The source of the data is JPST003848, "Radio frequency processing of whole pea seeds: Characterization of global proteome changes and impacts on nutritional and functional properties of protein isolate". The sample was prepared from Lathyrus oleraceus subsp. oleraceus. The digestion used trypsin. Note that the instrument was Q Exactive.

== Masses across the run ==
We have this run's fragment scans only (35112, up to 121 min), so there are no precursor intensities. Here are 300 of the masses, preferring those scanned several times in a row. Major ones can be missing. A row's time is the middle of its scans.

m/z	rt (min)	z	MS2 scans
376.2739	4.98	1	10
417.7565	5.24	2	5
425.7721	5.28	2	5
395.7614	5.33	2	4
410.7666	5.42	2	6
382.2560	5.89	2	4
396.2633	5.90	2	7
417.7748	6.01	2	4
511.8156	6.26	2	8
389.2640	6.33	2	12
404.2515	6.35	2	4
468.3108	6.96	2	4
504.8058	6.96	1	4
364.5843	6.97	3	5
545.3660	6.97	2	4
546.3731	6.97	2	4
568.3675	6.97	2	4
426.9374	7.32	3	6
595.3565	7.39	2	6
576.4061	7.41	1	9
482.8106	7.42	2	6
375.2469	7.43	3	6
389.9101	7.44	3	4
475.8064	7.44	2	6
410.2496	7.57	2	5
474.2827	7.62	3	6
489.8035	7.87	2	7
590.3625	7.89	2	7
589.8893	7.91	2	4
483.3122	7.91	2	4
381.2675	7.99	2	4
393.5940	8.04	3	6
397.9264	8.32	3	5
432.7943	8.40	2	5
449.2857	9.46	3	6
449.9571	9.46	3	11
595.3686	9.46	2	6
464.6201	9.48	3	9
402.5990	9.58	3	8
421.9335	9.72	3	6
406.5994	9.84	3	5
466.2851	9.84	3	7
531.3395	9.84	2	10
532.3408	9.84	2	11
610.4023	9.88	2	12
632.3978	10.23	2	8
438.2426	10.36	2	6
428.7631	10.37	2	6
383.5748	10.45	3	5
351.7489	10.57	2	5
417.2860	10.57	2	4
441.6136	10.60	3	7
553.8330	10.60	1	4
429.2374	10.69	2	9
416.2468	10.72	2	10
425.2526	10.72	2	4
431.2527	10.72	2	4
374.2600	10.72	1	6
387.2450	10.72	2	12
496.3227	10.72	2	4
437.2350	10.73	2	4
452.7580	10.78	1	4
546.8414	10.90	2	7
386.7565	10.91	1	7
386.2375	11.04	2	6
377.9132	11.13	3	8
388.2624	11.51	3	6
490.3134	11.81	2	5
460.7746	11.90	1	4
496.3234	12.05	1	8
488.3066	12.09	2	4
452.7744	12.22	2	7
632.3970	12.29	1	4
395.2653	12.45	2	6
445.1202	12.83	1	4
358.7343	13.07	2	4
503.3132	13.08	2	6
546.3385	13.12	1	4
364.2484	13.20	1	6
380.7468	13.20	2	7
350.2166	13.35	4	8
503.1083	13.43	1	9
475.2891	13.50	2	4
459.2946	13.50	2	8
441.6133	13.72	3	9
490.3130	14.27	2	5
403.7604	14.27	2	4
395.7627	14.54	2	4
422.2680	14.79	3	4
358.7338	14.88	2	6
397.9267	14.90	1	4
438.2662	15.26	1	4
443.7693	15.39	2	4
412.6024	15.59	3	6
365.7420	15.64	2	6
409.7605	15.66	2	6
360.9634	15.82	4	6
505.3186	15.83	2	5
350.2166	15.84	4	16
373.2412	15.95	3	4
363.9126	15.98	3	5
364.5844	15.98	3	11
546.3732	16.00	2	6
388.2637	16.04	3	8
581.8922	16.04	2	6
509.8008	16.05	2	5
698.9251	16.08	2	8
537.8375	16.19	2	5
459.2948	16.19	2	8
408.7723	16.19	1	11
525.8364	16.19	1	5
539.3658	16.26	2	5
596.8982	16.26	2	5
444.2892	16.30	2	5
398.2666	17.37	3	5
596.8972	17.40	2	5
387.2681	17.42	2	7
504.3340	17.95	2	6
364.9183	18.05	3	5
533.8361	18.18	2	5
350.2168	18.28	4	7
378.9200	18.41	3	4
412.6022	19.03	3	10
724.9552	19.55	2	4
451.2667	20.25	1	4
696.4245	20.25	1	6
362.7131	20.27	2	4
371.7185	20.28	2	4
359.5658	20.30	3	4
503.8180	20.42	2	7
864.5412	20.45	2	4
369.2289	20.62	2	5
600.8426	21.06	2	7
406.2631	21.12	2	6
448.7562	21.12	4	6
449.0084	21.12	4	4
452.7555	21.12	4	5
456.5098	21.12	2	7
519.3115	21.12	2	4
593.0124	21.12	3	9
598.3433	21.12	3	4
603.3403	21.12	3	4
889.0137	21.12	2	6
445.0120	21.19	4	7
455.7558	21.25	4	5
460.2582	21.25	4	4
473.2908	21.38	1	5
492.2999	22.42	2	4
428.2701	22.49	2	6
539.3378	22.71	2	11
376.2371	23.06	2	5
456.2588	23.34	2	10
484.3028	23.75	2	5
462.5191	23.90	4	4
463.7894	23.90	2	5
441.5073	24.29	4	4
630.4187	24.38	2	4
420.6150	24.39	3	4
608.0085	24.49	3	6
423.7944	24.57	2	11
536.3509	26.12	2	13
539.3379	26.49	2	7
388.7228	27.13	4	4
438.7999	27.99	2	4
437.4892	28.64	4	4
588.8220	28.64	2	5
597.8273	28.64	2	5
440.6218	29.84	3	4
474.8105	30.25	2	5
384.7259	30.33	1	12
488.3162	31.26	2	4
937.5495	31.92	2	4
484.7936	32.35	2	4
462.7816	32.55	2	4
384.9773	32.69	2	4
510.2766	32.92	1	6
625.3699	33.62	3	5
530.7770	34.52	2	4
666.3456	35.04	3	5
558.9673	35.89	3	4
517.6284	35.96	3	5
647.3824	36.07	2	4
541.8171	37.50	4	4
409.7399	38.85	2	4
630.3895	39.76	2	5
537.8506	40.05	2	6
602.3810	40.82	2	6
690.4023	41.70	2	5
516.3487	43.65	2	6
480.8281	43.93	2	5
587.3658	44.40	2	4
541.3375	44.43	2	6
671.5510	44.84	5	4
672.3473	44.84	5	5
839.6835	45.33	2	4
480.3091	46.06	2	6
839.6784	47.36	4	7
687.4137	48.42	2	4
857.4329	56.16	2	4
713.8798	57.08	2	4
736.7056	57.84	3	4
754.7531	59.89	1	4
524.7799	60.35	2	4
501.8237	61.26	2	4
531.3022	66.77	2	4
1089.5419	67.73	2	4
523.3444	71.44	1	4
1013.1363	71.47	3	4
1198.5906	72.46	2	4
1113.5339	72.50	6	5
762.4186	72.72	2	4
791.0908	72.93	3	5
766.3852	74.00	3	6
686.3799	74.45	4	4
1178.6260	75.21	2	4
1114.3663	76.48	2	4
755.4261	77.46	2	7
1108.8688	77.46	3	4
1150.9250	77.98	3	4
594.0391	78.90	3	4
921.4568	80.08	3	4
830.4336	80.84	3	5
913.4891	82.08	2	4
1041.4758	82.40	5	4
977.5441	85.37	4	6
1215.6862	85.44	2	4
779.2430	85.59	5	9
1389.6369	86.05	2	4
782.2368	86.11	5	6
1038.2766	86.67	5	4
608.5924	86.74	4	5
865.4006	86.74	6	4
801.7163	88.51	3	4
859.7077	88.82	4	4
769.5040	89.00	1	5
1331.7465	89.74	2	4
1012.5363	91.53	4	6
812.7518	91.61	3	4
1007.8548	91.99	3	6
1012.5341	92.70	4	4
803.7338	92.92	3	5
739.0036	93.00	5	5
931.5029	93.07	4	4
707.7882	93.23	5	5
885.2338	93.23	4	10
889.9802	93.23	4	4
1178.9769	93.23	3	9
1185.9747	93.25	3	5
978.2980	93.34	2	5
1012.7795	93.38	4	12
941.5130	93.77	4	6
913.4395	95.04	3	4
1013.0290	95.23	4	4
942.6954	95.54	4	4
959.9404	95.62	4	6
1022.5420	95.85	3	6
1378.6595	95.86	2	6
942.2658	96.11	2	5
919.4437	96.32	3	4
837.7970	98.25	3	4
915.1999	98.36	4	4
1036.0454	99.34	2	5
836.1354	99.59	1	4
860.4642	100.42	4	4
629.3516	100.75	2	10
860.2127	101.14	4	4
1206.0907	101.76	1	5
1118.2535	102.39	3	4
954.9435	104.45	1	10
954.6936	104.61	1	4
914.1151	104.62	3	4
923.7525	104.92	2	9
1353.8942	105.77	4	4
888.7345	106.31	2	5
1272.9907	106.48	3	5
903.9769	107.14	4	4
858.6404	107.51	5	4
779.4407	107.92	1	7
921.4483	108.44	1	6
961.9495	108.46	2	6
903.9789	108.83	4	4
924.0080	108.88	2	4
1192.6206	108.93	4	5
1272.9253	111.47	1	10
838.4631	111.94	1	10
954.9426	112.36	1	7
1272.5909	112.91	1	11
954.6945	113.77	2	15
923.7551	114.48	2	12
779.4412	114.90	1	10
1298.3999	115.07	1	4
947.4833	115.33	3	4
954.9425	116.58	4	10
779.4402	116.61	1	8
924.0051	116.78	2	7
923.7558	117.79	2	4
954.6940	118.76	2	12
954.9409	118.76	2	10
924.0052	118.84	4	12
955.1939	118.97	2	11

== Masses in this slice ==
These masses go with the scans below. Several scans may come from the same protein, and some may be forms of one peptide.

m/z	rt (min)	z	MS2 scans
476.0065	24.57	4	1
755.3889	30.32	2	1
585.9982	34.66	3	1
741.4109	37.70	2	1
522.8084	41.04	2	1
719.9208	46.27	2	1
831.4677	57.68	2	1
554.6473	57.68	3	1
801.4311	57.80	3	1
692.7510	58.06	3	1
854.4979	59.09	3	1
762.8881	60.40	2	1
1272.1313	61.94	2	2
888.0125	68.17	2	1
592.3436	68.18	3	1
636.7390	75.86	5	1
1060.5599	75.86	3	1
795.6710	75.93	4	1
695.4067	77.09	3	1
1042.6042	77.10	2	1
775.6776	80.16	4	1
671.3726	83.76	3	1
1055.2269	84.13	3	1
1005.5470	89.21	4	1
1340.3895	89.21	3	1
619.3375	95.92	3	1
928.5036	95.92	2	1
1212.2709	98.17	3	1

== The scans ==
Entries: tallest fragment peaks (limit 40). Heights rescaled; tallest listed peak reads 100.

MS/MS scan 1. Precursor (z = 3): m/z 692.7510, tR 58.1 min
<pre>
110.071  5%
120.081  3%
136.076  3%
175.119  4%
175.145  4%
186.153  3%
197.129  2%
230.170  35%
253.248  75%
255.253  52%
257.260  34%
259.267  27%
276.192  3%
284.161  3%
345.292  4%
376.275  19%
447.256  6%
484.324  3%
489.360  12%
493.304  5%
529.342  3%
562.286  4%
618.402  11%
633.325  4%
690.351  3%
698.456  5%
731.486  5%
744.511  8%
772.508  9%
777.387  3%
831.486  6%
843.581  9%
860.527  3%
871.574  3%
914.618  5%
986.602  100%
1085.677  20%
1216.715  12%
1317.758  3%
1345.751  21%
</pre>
Possible identities: {"[+229.1629]-K[+229.1629]GQVDVMEIELK[+229.1629]": "99%"}
Fragment assignments:
- 986.602: b5
- 230.170: tag ion
- 1345.751: b8
- 1085.677: b6
- 376.275: y1
- 489.360: y2
- 1216.715: b7
- 618.402: y3
- 843.581: a4
- 772.508: b3
- 744.511: a3
- 731.486: y4
- 1317.758: a8
- 871.574: b4
- 860.527: y5

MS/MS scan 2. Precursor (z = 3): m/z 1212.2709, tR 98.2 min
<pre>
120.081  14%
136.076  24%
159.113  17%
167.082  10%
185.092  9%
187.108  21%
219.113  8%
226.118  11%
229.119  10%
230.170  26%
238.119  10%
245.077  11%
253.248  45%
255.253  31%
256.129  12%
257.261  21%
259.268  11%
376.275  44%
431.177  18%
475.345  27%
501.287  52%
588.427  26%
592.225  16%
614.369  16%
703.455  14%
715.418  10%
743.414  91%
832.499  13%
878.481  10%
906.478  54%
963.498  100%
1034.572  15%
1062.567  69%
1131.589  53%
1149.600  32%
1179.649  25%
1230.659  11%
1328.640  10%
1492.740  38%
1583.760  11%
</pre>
Possible identities: {"[+229.1629]-VGDIEYGVSVEDIFAVEPSAC[+45.9877]PSYEDIVK[+229.1629]": "90%"}
Fragment assignments:
- 963.498: b7
- 743.414: b5
- 1062.567: b8
- 906.478: b6
- 1131.589: b9-H2O
- 501.287: b3
- 376.275: y1
- 1492.740: b12
- 1149.600: b9
- 475.345: y2
- 588.427: y3
- 230.170: tag ion
- 1179.649: y8
- 136.076: imm(Y)
- 187.108: VS internal
- 431.177: SVED internal
- 159.113: VS-CO internal
- 592.225: PSYED internal
- 614.369: b4
- 1034.572: a8
- 703.455: y4
- 120.081: imm(F)
- 832.499: y5
- 256.129: PSA internal
- 1230.659: b10-H2O
- 1583.760: y12
- 245.077: ED internal
- 715.418: a5
- 878.481: a6
- 167.082: PS-H2O internal
- 1328.640: y9
- 229.119: DI internal
- 238.119: PSA-H2O internal
- 185.092: PS internal
- 219.113: FA internal

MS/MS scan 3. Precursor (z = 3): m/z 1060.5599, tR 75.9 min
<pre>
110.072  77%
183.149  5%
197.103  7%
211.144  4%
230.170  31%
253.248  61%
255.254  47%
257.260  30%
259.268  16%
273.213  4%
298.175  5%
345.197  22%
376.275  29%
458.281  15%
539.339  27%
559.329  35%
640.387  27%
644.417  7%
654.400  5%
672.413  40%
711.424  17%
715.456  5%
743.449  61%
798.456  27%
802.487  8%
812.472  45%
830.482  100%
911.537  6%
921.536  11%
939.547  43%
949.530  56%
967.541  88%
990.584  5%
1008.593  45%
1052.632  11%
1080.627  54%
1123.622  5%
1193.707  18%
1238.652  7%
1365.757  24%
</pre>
Possible identities: {"[+229.1629]-DITLASHLIGDM[+15.9949]SGATIDDPLSATYK[+229.1629]": "99%"}
Fragment assignments:
- 830.482: b6
- 967.541: b7
- 110.072: imm(H)
- 743.449: b5
- 949.530: b7-H2O
- 1080.627: b8
- 1008.593: y7
- 812.472: b6-H2O
- 939.547: a7
- 672.413: b4
- 559.329: b3
- 230.170: tag ion
- 376.275: y1
- 798.456: y5
- 640.387: y3
- 539.339: y2
- 1365.757: b11
- 345.197: b1
- 1193.707: b9
- 711.424: y4
- 458.281: b2
- 1052.632: a8
- 802.487: a6
- 644.417: a4
- 1238.652: y9
- 911.537: y6
- 715.456: a5
- 183.149: PL-CO internal
- 654.400: b4-H2O
- 990.584: y7-H2O
- 298.175: PLS internal
- 1123.622: y8
- 211.144: PL internal

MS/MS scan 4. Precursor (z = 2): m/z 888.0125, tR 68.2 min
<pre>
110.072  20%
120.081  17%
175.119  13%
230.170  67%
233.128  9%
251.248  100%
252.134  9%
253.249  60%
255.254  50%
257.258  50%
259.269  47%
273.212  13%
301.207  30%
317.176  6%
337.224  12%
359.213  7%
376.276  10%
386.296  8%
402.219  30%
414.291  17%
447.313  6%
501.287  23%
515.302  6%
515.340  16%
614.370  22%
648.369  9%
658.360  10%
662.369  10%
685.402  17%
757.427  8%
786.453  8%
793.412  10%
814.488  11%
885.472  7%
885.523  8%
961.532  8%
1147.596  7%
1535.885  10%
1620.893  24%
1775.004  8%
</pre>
Possible identities: {"[+229.1629]-AITIGEALETSALTR": "99%"}
Fragment assignments:
- 230.170: tag ion
- 301.207: b1
- 414.291: b2
- 515.340: b3
- 273.212: a1
- 175.119: y1
- 814.488: b6
- 648.369: y6
- 885.523: b7
- 1775.004: p
- 961.532: y9
- 386.296: a2
- 1147.596: y11

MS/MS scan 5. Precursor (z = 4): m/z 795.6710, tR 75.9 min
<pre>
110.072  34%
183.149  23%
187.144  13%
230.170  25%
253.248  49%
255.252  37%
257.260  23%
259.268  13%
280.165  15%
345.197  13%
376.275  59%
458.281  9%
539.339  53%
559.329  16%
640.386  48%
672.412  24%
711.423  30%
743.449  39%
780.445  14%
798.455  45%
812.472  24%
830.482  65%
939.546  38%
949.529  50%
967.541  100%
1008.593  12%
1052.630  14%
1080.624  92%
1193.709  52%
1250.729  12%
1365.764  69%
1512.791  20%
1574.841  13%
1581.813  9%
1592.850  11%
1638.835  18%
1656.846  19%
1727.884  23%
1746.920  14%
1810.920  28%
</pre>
Same neutral mass as scan 3, in a different charge state and at about the same time. Recurring here: scan 3's b9, b11, y1, y2, y3, y4, y5 and y7.
Possible identities: {"[+229.1629]-DITLASHLIGDM[+15.9949]SGATIDDPLSATYK[+229.1629]": "99%"}
Fragment assignments:
- 967.541: b7
- 1080.624: b8
- 1365.764: b11
- 830.482: b6
- 376.275: y1
- 539.339: y2
- 1193.709: b9
- 949.529: b7-H2O
- 640.386: y3
- 798.455: y5
- 743.449: b5
- 939.546: a7
- 110.072: imm(H)
- 711.423: y4
- 1810.920: b16-H2O
- 230.170: tag ion
- 672.412: b4
- 812.472: b6-H2O
- 1727.884: b15
- 1512.791: b12
- 1656.846: b14
- 1638.835: b14-H2O
- 559.329: b3
- 780.445: y5-H2O
- 1052.630: a8
- 345.197: b1
- 1250.729: b10
- 1008.593: y7
- 1592.850: b14-CH4SO
- 1581.813: b13-H2O
- 458.281: b2

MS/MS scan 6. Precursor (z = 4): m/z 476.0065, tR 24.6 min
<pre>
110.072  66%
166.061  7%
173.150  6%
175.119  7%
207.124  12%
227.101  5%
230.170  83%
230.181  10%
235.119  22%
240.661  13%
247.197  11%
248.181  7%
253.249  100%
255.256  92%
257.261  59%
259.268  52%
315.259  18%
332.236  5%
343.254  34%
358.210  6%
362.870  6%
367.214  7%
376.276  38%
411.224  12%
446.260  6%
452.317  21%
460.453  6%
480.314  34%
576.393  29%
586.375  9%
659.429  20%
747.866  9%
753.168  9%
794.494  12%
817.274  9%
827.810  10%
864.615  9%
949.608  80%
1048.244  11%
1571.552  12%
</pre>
Possible identities: no peptide assigned

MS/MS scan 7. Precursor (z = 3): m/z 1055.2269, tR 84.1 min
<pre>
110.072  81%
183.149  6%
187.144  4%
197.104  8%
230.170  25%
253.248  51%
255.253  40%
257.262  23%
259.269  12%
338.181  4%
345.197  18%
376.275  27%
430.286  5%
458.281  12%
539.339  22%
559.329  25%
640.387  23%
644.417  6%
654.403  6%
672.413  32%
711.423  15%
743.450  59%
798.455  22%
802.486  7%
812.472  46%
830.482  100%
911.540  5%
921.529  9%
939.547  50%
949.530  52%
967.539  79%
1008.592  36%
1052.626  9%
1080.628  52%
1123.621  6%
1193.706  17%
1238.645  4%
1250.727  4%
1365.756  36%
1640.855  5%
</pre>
Relative to scan 5, this peptide measures about 16.00 Da lighter. Recurring here: that scan's b10, b11, y1, y2, y3, y4, y5 and y7. Shifted by that mass: that scan's b14 to 1640.855.
Possible identities: {"[+229.1629]-DITLASHLIGDMSGATIDDPLSATYK[+229.1629]": "99%"}
Fragment assignments:
- 830.482: b6
- 110.072: imm(H)
- 967.539: b7
- 743.450: b5
- 949.530: b7-H2O
- 1080.628: b8
- 939.547: a7
- 812.472: b6-H2O
- 1008.592: y7
- 1365.756: b11
- 672.413: b4
- 376.275: y1
- 559.329: b3
- 230.170: tag ion
- 640.387: y3
- 539.339: y2
- 798.455: y5
- 345.197: b1
- 1193.706: b9
- 711.423: y4
- 458.281: b2
- 1052.626: a8
- 802.486: a6
- 654.403: b4-H2O
- 1123.621: y8
- 644.417: a4
- 911.540: y6
- 1640.855: b14
- 430.286: a2
- 1238.645: y9
- 1250.727: b10
- 338.181: SHL internal

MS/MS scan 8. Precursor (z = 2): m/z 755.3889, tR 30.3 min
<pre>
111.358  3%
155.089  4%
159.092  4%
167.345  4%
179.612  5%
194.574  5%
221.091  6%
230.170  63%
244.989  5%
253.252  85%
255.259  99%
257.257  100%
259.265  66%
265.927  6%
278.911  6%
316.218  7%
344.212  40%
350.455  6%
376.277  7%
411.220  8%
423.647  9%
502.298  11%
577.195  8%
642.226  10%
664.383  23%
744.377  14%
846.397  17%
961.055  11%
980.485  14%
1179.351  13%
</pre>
Possible identities: {"[+229.1629]-NWNSDSNSK[+229.1629]": "75%", "something else": "25%"}
Fragment assignments:
- 230.170: tag ion
- 344.212: b1
- 664.383: y4
- 846.397: b5
- 980.485: y7
- 502.298: a2
- 376.277: y1
- 316.218: a1
- 159.092: imm(W)

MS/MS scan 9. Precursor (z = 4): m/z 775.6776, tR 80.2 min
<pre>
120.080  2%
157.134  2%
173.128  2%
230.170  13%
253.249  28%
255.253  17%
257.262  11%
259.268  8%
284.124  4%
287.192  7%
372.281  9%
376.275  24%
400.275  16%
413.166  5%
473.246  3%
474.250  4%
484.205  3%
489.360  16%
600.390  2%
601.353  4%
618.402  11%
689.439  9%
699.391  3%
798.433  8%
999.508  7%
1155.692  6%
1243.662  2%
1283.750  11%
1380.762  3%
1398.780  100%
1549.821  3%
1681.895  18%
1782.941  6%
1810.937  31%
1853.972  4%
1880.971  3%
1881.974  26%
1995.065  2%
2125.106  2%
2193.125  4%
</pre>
Possible identities: {"[+229.1629]-GIPWDK[+229.1629]QDPGEEAIESLSAELK[+229.1629]": "99%"}
Fragment assignments:
- 1398.780: b8
- 1810.937: b12
- 1881.974: b13
- 376.275: y1
- 1681.895: b11
- 489.360: y2
- 400.275: b2
- 230.170: tag ion
- 618.402: y3
- 1283.750: b7
- 372.281: a2
- 689.439: y4
- 798.433: b5
- 999.508: PWDK[+229.1629]QD internal
- 287.192: b1
- 1155.692: b6
- 1782.941: a12
- 413.166: PGEE internal
- 1853.972: a13
- 284.124: PGE internal
- 2193.125: b16-H2O
- 601.353: y9-NH3++
- 1380.762: b8-H2O
- 484.205: PGEEA internal
- 1995.065: b14
- 600.390: y3-H2O

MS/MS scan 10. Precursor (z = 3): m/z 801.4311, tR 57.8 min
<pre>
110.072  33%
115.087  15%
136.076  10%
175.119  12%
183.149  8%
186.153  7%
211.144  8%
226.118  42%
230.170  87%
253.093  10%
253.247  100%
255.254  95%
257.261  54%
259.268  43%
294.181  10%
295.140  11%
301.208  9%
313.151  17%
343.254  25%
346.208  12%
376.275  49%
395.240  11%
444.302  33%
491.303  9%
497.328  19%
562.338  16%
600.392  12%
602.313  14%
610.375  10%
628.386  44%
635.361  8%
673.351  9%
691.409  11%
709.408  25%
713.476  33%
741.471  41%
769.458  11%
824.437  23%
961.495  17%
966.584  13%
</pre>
Possible identities: {"[+229.1629]-LTPSIPQPQSYHDFADK[+229.1629]": "99%"}
Fragment assignments:
- 230.170: tag ion
- 376.275: y1
- 628.386: b4
- 741.471: b5
- 110.072: imm(H)
- 713.476: a5
- 444.302: b2
- 343.254: b1
- 709.408: y4
- 824.437: y5
- 313.151: PQS internal
- 961.495: y6
- 562.338: y3
- 966.584: b7
- 600.392: a4
- 295.140: PQS-H2O internal
- 136.076: imm(Y)
- 610.375: b4-H2O
- 491.303: y2

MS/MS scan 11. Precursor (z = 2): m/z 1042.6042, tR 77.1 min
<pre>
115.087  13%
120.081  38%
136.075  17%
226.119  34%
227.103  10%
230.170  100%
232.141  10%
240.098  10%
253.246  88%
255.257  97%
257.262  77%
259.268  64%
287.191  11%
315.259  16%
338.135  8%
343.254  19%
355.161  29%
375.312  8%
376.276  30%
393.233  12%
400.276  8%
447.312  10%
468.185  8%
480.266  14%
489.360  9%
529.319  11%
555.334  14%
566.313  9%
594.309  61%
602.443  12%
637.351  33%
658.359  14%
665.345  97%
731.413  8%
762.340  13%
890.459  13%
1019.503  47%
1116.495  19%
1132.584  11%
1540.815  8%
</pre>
Possible identities: {"[+229.1629]-LPDSVQNSPISDLLK[+229.1629]": "90%"}
Fragment assignments:
- 230.170: tag ion
- 376.276: y1
- 343.254: b1
- 315.259: a1
- 555.334: b3
- 602.443: y3
- 489.360: y2

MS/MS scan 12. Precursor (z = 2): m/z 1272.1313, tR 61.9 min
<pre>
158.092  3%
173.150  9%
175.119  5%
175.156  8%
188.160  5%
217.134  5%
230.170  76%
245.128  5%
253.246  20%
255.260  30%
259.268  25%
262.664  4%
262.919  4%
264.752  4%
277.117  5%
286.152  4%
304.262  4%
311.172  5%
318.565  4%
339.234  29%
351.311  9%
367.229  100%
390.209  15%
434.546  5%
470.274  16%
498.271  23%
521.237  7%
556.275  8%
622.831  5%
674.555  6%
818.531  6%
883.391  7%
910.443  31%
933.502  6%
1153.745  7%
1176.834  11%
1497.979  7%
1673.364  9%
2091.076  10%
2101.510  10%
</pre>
Possible identities: none found

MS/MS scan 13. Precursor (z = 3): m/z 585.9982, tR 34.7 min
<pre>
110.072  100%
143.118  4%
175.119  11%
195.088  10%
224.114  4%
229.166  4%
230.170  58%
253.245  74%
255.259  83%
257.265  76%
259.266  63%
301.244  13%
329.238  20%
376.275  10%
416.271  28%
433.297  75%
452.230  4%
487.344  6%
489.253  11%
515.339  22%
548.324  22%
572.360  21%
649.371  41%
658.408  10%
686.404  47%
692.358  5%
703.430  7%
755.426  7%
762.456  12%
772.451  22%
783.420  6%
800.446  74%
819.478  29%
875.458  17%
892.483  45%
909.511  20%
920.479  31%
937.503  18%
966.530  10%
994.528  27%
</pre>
Possible identities: {"[+229.1629]-VSVGNNHGITDGK[+229.1629]": "99%"}
Fragment assignments:
- 110.072: imm(H)
- 433.297: y2
- 800.446: b6
- 230.170: tag ion
- 686.404: b5
- 649.371: y4
- 920.479: b7-NH3
- 819.478: y6
- 416.271: b2
- 994.528: b8
- 548.324: y3
- 772.451: a6
- 515.339: b3
- 572.360: b4
- 909.511: a7
- 329.238: b1
- 937.503: b7
- 301.244: a1
- 762.456: y5
- 489.253: b8-NH3++
- 376.275: y1
- 658.408: a5
- 195.088: HG internal
- 966.530: a8
- 783.420: b6-NH3
- 487.344: a3

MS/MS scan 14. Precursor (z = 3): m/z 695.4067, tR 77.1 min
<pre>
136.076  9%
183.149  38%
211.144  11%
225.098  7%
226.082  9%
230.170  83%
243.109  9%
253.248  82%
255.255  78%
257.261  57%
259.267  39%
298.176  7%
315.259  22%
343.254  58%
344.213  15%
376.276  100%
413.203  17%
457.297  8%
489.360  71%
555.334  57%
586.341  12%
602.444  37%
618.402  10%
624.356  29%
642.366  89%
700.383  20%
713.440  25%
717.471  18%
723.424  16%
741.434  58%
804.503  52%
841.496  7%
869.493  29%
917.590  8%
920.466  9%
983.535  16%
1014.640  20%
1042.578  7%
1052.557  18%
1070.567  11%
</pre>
The same neutral mass as scan 11, in a different charge state and at about the same time. Recurring here: scan 11's b1, b3, y1, y2 and y3.
Possible identities: {"[+229.1629]-LPDSVQNSPISDLLK[+229.1629]": "99%"}
Fragment assignments:
- 376.276: y1
- 642.366: b4
- 230.170: tag ion
- 489.360: y2
- 343.254: b1
- 741.434: b5
- 555.334: b3
- 804.503: y5
- 183.149: PI-CO internal
- 602.444: y3
- 869.493: b6
- 624.356: b4-H2O
- 713.440: a5
- 315.259: a1
- 1014.640: y7
- 1052.557: b8-H2O
- 717.471: y4
- 413.203: PISD internal
- 983.535: b7
- 723.424: b5-H2O
- 1070.567: b8
- 211.144: PI internal
- 243.109: QN internal
- 917.590: y6
- 298.176: SPI internal
- 841.496: a6
- 1042.578: a8

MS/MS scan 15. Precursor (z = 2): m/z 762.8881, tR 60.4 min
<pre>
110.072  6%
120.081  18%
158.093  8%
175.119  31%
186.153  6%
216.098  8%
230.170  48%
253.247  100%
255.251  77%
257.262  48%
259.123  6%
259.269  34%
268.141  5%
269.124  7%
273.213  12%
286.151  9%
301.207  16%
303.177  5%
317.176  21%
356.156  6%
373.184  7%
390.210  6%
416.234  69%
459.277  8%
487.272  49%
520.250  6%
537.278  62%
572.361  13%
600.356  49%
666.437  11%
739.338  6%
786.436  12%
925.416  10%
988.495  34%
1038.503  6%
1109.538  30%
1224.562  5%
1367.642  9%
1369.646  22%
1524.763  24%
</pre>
Possible identities: {"[+229.1629]-ADAIWSDFSQR": "99%"}
Fragment assignments:
- 416.234: b2
- 537.278: y4
- 487.272: b3
- 600.356: b4
- 230.170: tag ion
- 988.495: b7
- 175.119: y1
- 1109.538: y9
- 1524.763: p
- 120.081: imm(F)
- 301.207: b1
- 572.361: a4
- 786.436: b5
- 273.213: a1
- 925.416: y7
- 286.151: y2-NH3
- 459.277: a3
- 158.093: y1-NH3
- 216.098: SQ internal
- 373.184: y3-NH3
- 390.210: y3
- 520.250: y4-NH3
- 1038.503: y8
- 739.338: y6
- 1224.562: y10
- 303.177: y2

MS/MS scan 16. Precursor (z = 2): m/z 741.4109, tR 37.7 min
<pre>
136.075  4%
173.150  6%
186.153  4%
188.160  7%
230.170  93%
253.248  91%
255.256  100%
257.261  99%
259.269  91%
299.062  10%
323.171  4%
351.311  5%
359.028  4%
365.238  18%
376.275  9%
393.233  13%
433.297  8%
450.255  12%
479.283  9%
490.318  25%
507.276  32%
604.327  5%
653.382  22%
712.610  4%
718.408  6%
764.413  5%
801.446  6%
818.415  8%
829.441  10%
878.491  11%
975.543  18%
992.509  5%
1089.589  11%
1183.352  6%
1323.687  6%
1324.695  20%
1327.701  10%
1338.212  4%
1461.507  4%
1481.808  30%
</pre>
Possible identities: {"[+229.1629]-YGGPPQYGGK[+229.1629]": "99%"}
Fragment assignments:
- 230.170: tag ion
- 507.276: b3
- 1481.808: p
- 490.318: y3
- 653.382: y4
- 365.238: a1
- 975.543: y7
- 393.233: b1
- 450.255: b2
- 878.491: y6
- 1089.589: y9
- 829.441: b6
- 479.283: a3
- 376.275: y1
- 433.297: y2
- 801.446: a6
- 604.327: b4
- 992.509: b7
- 764.413: y5-NH3
- 323.171: PPQ internal
- 136.075: imm(Y)

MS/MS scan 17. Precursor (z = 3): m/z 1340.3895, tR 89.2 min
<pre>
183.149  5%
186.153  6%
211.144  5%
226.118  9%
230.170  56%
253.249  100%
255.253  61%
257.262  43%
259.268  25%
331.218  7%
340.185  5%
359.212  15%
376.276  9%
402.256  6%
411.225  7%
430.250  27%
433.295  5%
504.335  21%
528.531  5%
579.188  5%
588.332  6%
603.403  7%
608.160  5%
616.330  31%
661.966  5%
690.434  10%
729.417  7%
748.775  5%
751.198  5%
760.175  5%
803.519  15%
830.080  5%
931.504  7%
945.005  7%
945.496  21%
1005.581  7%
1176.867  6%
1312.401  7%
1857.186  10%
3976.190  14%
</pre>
Possible identities: {"[+229.1629]-EAWLTDSIEK[+229.1629]QEPQPLEAYDLVSDLSVAGK[+229.1629]": "90%"}
Fragment assignments:
- 230.170: tag ion
- 616.330: b3
- 430.250: b2
- 504.335: y3
- 945.496: b6
- 359.212: b1
- 803.519: y6
- 690.434: y5
- 376.276: y1
- 729.417: b4
- 603.403: y4
- 945.005: b12++
- 411.225: PLEA internal
- 331.218: a1
- 1005.581: y8
- 588.332: a3
- 433.295: y2
- 340.185: PLE internal

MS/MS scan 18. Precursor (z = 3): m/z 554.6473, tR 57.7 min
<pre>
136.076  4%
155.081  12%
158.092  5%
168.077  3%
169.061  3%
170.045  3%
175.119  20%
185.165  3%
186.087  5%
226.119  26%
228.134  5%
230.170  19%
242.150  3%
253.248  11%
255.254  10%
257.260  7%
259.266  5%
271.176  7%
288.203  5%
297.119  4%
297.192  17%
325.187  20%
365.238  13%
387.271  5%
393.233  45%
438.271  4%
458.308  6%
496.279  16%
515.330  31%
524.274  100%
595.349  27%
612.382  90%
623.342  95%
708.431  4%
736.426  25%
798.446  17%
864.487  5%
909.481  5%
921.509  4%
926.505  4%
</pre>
Possible identities: {"[+229.1629]-YMVIQGEPGAVIR": "99%"}
Fragment assignments:
- 524.274: b2
- 623.342: b3
- 612.382: y6
- 393.233: b1
- 515.330: y5
- 595.349: a3
- 226.119: PGA internal
- 736.426: b4
- 325.187: PGAV internal
- 175.119: y1
- 230.170: tag ion
- 798.446: y8
- 496.279: a2
- 365.238: a1
- 155.081: PG internal
- 271.176: y2-NH3
- 458.308: y4
- 158.092: y1-NH3
- 228.134: GAV internal
- 909.481: y9-NH3
- 864.487: b5
- 186.087: QG internal
- 387.271: y3
- 288.203: y2
- 708.431: a4
- 438.271: PGAVI internal
- 926.505: y9
- 921.509: b6
- 136.076: imm(Y)
- 242.150: IQ internal

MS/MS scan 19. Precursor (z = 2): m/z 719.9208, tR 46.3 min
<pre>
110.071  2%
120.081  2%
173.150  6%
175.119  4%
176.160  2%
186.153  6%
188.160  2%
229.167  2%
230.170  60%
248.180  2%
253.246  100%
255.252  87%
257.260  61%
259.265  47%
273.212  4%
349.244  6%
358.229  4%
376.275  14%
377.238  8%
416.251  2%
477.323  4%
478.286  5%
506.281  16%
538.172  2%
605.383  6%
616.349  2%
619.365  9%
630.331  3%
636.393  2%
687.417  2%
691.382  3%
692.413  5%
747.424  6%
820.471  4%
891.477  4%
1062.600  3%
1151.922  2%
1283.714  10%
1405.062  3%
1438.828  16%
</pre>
Possible identities: {"[+229.1629]-FELQSGATK[+229.1629]": "99%"}
Fragment assignments:
- 230.170: tag ion
- 1438.828: p
- 506.281: b2
- 376.275: y1
- 619.365: b3
- 377.238: b1
- 605.383: y4
- 747.424: b4
- 349.244: a1
- 692.413: y5
- 478.286: a2
- 477.323: y2
- 891.477: b6
- 820.471: y6
- 1062.600: y8
- 120.081: imm(F)

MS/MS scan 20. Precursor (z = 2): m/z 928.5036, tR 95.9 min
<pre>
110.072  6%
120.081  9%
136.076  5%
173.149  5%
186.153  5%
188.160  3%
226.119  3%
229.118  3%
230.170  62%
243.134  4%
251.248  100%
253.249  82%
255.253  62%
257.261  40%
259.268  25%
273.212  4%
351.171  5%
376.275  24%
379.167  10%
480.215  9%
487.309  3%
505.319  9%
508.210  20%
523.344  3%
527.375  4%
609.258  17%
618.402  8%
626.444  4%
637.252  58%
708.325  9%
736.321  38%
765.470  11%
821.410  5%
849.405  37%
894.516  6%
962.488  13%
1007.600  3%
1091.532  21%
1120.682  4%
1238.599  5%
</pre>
Possible identities: {"[+229.1629]-C[+45.9877]EEVLLEFIEK[+229.1629]": "90%"}
Fragment assignments:
- 230.170: tag ion
- 637.252: b3
- 736.321: b4
- 849.405: b5
- 376.275: y1
- 1091.532: b7
- 508.210: b2
- 609.258: a3
- 962.488: b6
- 765.470: y4
- 379.167: b1
- 505.319: y2
- 480.215: a2
- 708.325: a4
- 120.081: imm(F)
- 618.402: y3
- 894.516: y5
- 821.410: a5
- 351.171: a1
- 1238.599: b8
- 1120.682: y7
- 243.134: LE internal
- 1007.600: y6
- 229.118: EV internal
- 487.309: y2-H2O

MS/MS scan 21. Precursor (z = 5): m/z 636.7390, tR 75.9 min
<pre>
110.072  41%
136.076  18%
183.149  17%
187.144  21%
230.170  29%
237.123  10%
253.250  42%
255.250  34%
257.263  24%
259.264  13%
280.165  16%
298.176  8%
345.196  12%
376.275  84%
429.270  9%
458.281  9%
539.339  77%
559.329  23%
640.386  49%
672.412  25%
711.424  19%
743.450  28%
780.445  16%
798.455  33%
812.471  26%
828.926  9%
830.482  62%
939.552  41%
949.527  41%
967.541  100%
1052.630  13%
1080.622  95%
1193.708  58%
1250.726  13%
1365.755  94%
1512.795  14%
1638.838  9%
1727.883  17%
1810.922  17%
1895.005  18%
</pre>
The same neutral mass as scan 3, at another charge and at about the same time. Recurring here: scan 3's b8, b9, b11, y1, y2, y3, y4 and y5.
Possible identities: {"[+229.1629]-DITLASHLIGDM[+15.9949]SGATIDDPLSATYK[+229.1629]": "99%"}
Fragment assignments:
- 967.541: b7
- 1080.622: b8
- 1365.755: b11
- 376.275: y1
- 539.339: y2
- 830.482: b6
- 1193.708: b9
- 640.386: y3
- 939.552: a7
- 110.072: imm(H)
- 949.527: b7-H2O
- 798.455: y5
- 230.170: tag ion
- 743.450: b5
- 812.471: b6-H2O
- 672.412: b4
- 559.329: b3
- 711.424: y4
- 136.076: imm(Y)
- 1727.883: b15
- 1810.922: b16-H2O
- 780.445: y5-H2O
- 280.165: PLS-H2O internal
- 1512.795: b12
- 1250.726: b10
- 1052.630: a8
- 345.196: b1
- 1638.838: b14-H2O
- 458.281: b2
- 828.926: b14++
- 298.176: PLS internal

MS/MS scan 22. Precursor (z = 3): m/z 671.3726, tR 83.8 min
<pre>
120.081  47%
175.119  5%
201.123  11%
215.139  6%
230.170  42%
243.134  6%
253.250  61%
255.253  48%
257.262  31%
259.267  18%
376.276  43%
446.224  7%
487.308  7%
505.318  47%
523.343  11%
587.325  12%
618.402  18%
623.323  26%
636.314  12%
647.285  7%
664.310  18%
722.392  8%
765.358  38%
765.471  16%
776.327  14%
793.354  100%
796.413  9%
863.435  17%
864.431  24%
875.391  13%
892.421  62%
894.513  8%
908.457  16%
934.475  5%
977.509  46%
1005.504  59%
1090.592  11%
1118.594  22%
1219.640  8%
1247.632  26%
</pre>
Relative to scan 20, the neutral mass is about 156.10 Da heavier. Recurring here: scan 20's y1, y2, y3, y4 and y5. Shifted by that mass: scan 20's b2 to 664.310 (b3 here), b3 to 793.354 (b4 here), b4 to 892.421 (b5 here), b5 to 1005.504 (b6 here), b6 to 1118.594 (b7 here).
Possible identities: {"[+229.1629]-RC[+45.9877]EEVLLEFIEK[+229.1629]": "90%"}
Fragment assignments:
- 793.354: b4
- 892.421: b5
- 1005.504: b6
- 505.318: y2
- 120.081: imm(F)
- 977.509: a6
- 376.276: y1
- 230.170: tag ion
- 765.358: a4
- 1247.632: b8
- 864.431: a5
- 1118.594: b7
- 618.402: y3
- 664.310: b3
- 765.471: y4
- 776.327: b4-NH3
- 875.391: b5-NH3
- 636.314: a3
- 1090.592: a7
- 1219.640: a8
- 894.513: y5
- 487.308: y2-H2O
- 647.285: b3-NH3
- 243.134: LE internal
- 215.139: LE-CO internal

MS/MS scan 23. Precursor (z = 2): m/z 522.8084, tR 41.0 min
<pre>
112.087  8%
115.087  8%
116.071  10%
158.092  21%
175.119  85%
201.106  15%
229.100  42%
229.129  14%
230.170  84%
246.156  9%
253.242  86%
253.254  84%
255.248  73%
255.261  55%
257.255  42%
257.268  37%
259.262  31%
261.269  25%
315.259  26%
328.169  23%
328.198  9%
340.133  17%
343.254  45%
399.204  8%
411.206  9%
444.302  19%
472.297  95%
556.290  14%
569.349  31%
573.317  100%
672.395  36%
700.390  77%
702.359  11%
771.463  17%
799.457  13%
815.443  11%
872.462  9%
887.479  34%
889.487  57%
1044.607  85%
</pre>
Possible identities: {"[+229.1629]-LEPMVAR": "99%"}
Fragment assignments:
- 573.317: y5
- 472.297: b2
- 1044.607: p
- 175.119: y1
- 230.170: tag ion
- 700.390: b4
- 343.254: b1
- 672.395: a4
- 569.349: b3
- 315.259: a1
- 328.169: PMV internal
- 158.092: y1-NH3
- 444.302: a2
- 771.463: a5
- 556.290: y5-NH3
- 229.129: y2-NH3
- 799.457: b5
- 702.359: y6
- 246.156: y2
- 328.198: y3-NH3
- 399.204: PMVA internal
- 112.087: imm(R-NH3)

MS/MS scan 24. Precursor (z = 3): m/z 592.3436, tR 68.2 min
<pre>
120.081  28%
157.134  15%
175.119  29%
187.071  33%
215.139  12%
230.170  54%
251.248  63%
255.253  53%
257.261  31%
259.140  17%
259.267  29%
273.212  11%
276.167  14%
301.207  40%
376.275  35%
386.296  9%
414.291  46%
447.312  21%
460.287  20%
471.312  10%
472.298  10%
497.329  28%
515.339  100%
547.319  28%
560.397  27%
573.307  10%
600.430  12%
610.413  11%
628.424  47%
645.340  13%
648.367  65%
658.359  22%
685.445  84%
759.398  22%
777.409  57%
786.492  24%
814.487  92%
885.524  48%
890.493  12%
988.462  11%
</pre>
The same neutral mass as scan 4, at another charge and at about the same time. Recurring here: scan 4's b1, b2, b3, b6, b7, y1 and y6.
Possible identities: {"[+229.1629]-AITIGEALETSALTR": "99%"}
Fragment assignments:
- 515.339: b3
- 814.487: b6
- 685.445: b5
- 648.367: y6
- 777.409: y7
- 230.170: tag ion
- 885.524: b7
- 628.424: b4
- 414.291: b2
- 301.207: b1
- 187.071: GE internal
- 175.119: y1
- 547.319: y5
- 497.329: b3-H2O
- 786.492: a6
- 759.398: y7-H2O
- 460.287: y4
- 259.140: y2-NH3
- 276.167: y2
- 890.493: y8
- 215.139: IT internal
- 600.430: a4
- 273.212: a1
- 610.413: b4-H2O
- 386.296: a2

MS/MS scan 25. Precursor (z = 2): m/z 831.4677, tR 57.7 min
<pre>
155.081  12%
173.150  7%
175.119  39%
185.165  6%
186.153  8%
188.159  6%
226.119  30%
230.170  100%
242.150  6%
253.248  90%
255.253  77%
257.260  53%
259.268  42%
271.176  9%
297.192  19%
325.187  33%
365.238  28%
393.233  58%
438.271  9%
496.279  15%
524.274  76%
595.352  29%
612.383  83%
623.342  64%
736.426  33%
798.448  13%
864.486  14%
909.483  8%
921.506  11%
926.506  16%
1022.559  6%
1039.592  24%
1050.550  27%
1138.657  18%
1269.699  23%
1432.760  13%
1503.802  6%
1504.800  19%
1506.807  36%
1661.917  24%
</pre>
The same neutral mass as scan 18, at another charge and at about the same time. Shared peaks include scan 18's b3, b4, b5, b6, y1, y6, y8 and y9.
Possible identities: {"[+229.1629]-YMVIQGEPGAVIR": "99%"}
Fragment assignments:
- 230.170: tag ion
- 612.383: y6
- 524.274: b2
- 623.342: b3
- 393.233: b1
- 175.119: y1
- 736.426: b4
- 325.187: PGAV internal
- 226.119: PGA internal
- 595.352: a3
- 365.238: a1
- 1050.550: b7
- 1039.592: y10
- 1661.917: p
- 1269.699: y12
- 1138.657: y11
- 926.506: y9
- 496.279: a2
- 864.486: b5
- 798.448: y8
- 155.081: PG internal
- 921.506: b6
- 271.176: y2-NH3
- 438.271: PGAVI internal
- 909.483: y9-NH3
- 1022.559: y10-NH3
- 242.150: IQ internal

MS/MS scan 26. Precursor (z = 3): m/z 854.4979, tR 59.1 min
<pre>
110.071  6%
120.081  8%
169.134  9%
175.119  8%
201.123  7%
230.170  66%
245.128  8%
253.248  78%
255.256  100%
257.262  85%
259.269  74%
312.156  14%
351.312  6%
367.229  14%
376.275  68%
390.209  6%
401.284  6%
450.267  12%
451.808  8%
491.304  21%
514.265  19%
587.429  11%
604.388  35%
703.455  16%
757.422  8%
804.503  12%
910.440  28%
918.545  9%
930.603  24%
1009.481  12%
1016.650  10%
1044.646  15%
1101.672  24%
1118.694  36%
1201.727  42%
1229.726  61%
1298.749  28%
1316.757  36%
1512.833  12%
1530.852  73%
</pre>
Possible identities: {"[+229.1629]-K[+229.1629]LTENGQSVDLNTVLDK[+229.1629]": "99%"}
Fragment assignments:
- 1530.852: b10
- 376.275: y1
- 230.170: tag ion
- 1229.726: b7
- 1201.727: a7
- 1316.757: b8
- 604.388: y3
- 1298.749: b8-H2O
- 930.603: b4
- 1101.672: b6
- 491.304: y2
- 703.455: y4
- 1044.646: b5
- 804.503: y5
- 1512.833: b10-H2O
- 587.429: b1
- 1016.650: a5
- 918.545: y6
- 757.422: b10-NH3++
- 201.123: TV internal
- 401.284: b3++

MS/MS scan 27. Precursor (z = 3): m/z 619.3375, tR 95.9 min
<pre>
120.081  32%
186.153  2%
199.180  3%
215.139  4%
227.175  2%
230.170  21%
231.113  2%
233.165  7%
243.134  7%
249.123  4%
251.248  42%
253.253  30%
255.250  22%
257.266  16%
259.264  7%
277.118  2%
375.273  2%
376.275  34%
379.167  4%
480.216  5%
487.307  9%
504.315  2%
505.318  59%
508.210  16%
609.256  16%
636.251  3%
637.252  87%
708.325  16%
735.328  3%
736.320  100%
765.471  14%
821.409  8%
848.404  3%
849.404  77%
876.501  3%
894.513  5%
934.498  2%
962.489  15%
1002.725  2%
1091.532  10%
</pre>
Same neutral mass as scan 20, at another charge and at about the same time. The peaks in common include scan 20's b4, b5, b6, b7, y1, y2, y4 and y5.
Possible identities: {"[+229.1629]-C[+45.9877]EEVLLEFIEK[+229.1629]": "90%"}
Fragment assignments:
- 736.320: b4
- 637.252: b3
- 849.404: b5
- 505.318: y2
- 376.275: y1
- 120.081: imm(F)
- 230.170: tag ion
- 508.210: b2
- 609.256: a3
- 708.325: a4
- 962.489: b6
- 765.471: y4
- 1091.532: b7
- 487.307: y2-H2O
- 821.409: a5
- 243.134: LE internal
- 894.513: y5
- 480.216: a2
- 379.167: b1
- 249.123: EF-CO internal
- 215.139: LE-CO internal
- 199.180: LL-CO internal
- 876.501: y5-H2O
- 277.118: EF internal
- 934.498: a6
- 227.175: LL internal

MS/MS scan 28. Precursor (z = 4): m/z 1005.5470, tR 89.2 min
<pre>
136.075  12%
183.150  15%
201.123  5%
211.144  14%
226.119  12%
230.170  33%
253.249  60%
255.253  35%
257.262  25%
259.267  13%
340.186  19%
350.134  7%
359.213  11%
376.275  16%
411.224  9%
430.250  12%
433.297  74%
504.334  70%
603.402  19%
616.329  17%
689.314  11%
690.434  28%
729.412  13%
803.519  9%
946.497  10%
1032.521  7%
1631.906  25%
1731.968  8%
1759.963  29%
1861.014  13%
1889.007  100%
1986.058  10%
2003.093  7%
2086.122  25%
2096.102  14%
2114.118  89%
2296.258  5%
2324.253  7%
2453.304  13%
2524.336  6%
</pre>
The same neutral mass as scan 17, in a different charge state and at about the same time. Recurring here: that scan's b3, b4, y1, y2, y3, y4, y5 and y6.
Possible identities: {"[+229.1629]-EAWLTDSIEK[+229.1629]QEPQPLEAYDLVSDLSVAGK[+229.1629]": "99%"}
Fragment assignments:
- 1889.007: b12
- 2114.118: b14
- 433.297: y2
- 504.334: y3
- 230.170: tag ion
- 1759.963: b11
- 690.434: y5
- 2086.122: a14
- 1631.906: b10
- 603.402: y4
- 340.186: PLE internal
- 616.329: b3
- 376.275: y1
- 183.150: PL-CO internal
- 2096.102: b14-H2O
- 211.144: PL internal
- 1861.014: a12
- 729.412: b4
- 2453.304: b17
- 226.119: PQ internal
- 430.250: b2
- 136.075: imm(Y)
- 689.314: PLEAYD internal
- 359.213: b1
- 1986.058: b13
- 411.224: PLEA internal
- 803.519: y6
- 1731.968: a11
- 2324.253: b16
- 350.134: AYD internal
- 1032.521: b7
- 2524.336: b18
- 201.123: SI internal
- 2296.258: a16

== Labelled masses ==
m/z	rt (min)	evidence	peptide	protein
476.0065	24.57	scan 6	unassigned	-
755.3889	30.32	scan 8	[+229.1629]-NWNSDSNSK[+229.1629] (uncertain)	DUF1421 domain-containing protein (A0A9D5GUN4), if the peptide is right
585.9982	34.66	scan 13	[+229.1629]-VSVGNNHGITDGK[+229.1629]	DUF1421 domain-containing protein (A0A9D5GUN4)
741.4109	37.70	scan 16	[+229.1629]-YGGPPQYGGK[+229.1629]	DUF1421 domain-containing protein (A0A9D5GUN4)
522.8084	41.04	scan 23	[+229.1629]-LEPMVAR	Poly [ADP-ribose] polymerase (A0A9D4VTX5)
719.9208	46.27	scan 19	[+229.1629]-FELQSGATK[+229.1629]	GOLD domain-containing protein (A0A9D4ZZ32)
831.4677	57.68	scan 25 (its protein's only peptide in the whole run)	[+229.1629]-YMVIQGEPGAVIR	Profilin (A0A9D4VGF9) (rests on one peptide)
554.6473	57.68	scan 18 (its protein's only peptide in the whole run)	[+229.1629]-YMVIQGEPGAVIR	Profilin (A0A9D4VGF9) (rests on one peptide)
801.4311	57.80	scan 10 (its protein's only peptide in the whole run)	[+229.1629]-LTPSIPQPQSYHDFADK[+229.1629]	Alkaline phytoceramidase (A0A9D4ZW03) (rests on one peptide)
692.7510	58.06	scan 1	[+229.1629]-K[+229.1629]GQVDVMEIELK[+229.1629]	GOLD domain-containing protein (A0A9D4ZZ32)
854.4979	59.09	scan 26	[+229.1629]-K[+229.1629]LTENGQSVDLNTVLDK[+229.1629]	DUF1421 domain-containing protein (A0A9D5GUN4)
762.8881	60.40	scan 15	[+229.1629]-ADAIWSDFSQR	Poly [ADP-ribose] polymerase (A0A9D4VTX5)
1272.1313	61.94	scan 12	unassigned	-
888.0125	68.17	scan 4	[+229.1629]-AITIGEALETSALTR	SMP domain-containing protein (A0A9D4W4V1)
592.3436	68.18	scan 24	[+229.1629]-AITIGEALETSALTR	SMP domain-containing protein (A0A9D4W4V1)
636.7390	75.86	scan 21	[+229.1629]-DITLASHLIGDM[+15.9949]SGATIDDPLSATYK[+229.1629]	Poly [ADP-ribose] polymerase (A0A9D4VTX5)
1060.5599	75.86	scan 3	[+229.1629]-DITLASHLIGDM[+15.9949]SGATIDDPLSATYK[+229.1629]	Poly [ADP-ribose] polymerase (A0A9D4VTX5)
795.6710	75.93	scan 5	[+229.1629]-DITLASHLIGDM[+15.9949]SGATIDDPLSATYK[+229.1629]	Poly [ADP-ribose] polymerase (A0A9D4VTX5)
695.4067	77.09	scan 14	[+229.1629]-LPDSVQNSPISDLLK[+229.1629]	Poly [ADP-ribose] polymerase (A0A9D4VTX5)
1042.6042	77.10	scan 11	[+229.1629]-LPDSVQNSPISDLLK[+229.1629]	Poly [ADP-ribose] polymerase (A0A9D4VTX5)
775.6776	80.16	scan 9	[+229.1629]-GIPWDK[+229.1629]QDPGEEAIESLSAELK[+229.1629]	Poly [ADP-ribose] polymerase (A0A9D4VTX5)
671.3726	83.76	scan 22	[+229.1629]-RC[+45.9877]EEVLLEFIEK[+229.1629]	Poly [ADP-ribose] polymerase (A0A9D4VTX5)
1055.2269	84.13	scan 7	[+229.1629]-DITLASHLIGDMSGATIDDPLSATYK[+229.1629]	Poly [ADP-ribose] polymerase (A0A9D4VTX5)
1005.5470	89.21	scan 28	[+229.1629]-EAWLTDSIEK[+229.1629]QEPQPLEAYDLVSDLSVAGK[+229.1629]	Poly [ADP-ribose] polymerase (A0A9D4VTX5)
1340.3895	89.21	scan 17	[+229.1629]-EAWLTDSIEK[+229.1629]QEPQPLEAYDLVSDLSVAGK[+229.1629]	Poly [ADP-ribose] polymerase (A0A9D4VTX5)
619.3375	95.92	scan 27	[+229.1629]-C[+45.9877]EEVLLEFIEK[+229.1629]	Poly [ADP-ribose] polymerase (A0A9D4VTX5)
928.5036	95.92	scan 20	[+229.1629]-C[+45.9877]EEVLLEFIEK[+229.1629]	Poly [ADP-ribose] polymerase (A0A9D4VTX5)
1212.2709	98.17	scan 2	[+229.1629]-VGDIEYGVSVEDIFAVEPSAC[+45.9877]PSYEDIVK[+229.1629]	Poly [ADP-ribose] polymerase (A0A9D4VTX5)

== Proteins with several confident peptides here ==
- Scans 1 and 19: 2 peptides of GOLD domain-containing protein (KIW84_073491, A0A9D4ZZ32). These scans cover residues 71-79 and 181-192 of its 258 residues.
- Scans 2, 3, 5, 7, 9, 11, 14, 15, 17, 20, 21, 22, 23, 27 and 28: 9 peptides of Poly [ADP-ribose] polymerase (KIW84_074439, A0A9D4VTX5). These scans cover residues 154-168, 255-306, 453-459, 496-507, 518-528, 560-585 and 617-645 of its 813 residues.
- Scans 13, 16 and 26: 3 peptides of DUF1421 domain-containing protein (KIW84_011384, A0A9D5GUN4). These scans cover residues 172-184, 446-455 and 529-545 of its 563 residues. Scan 8 may belong here too.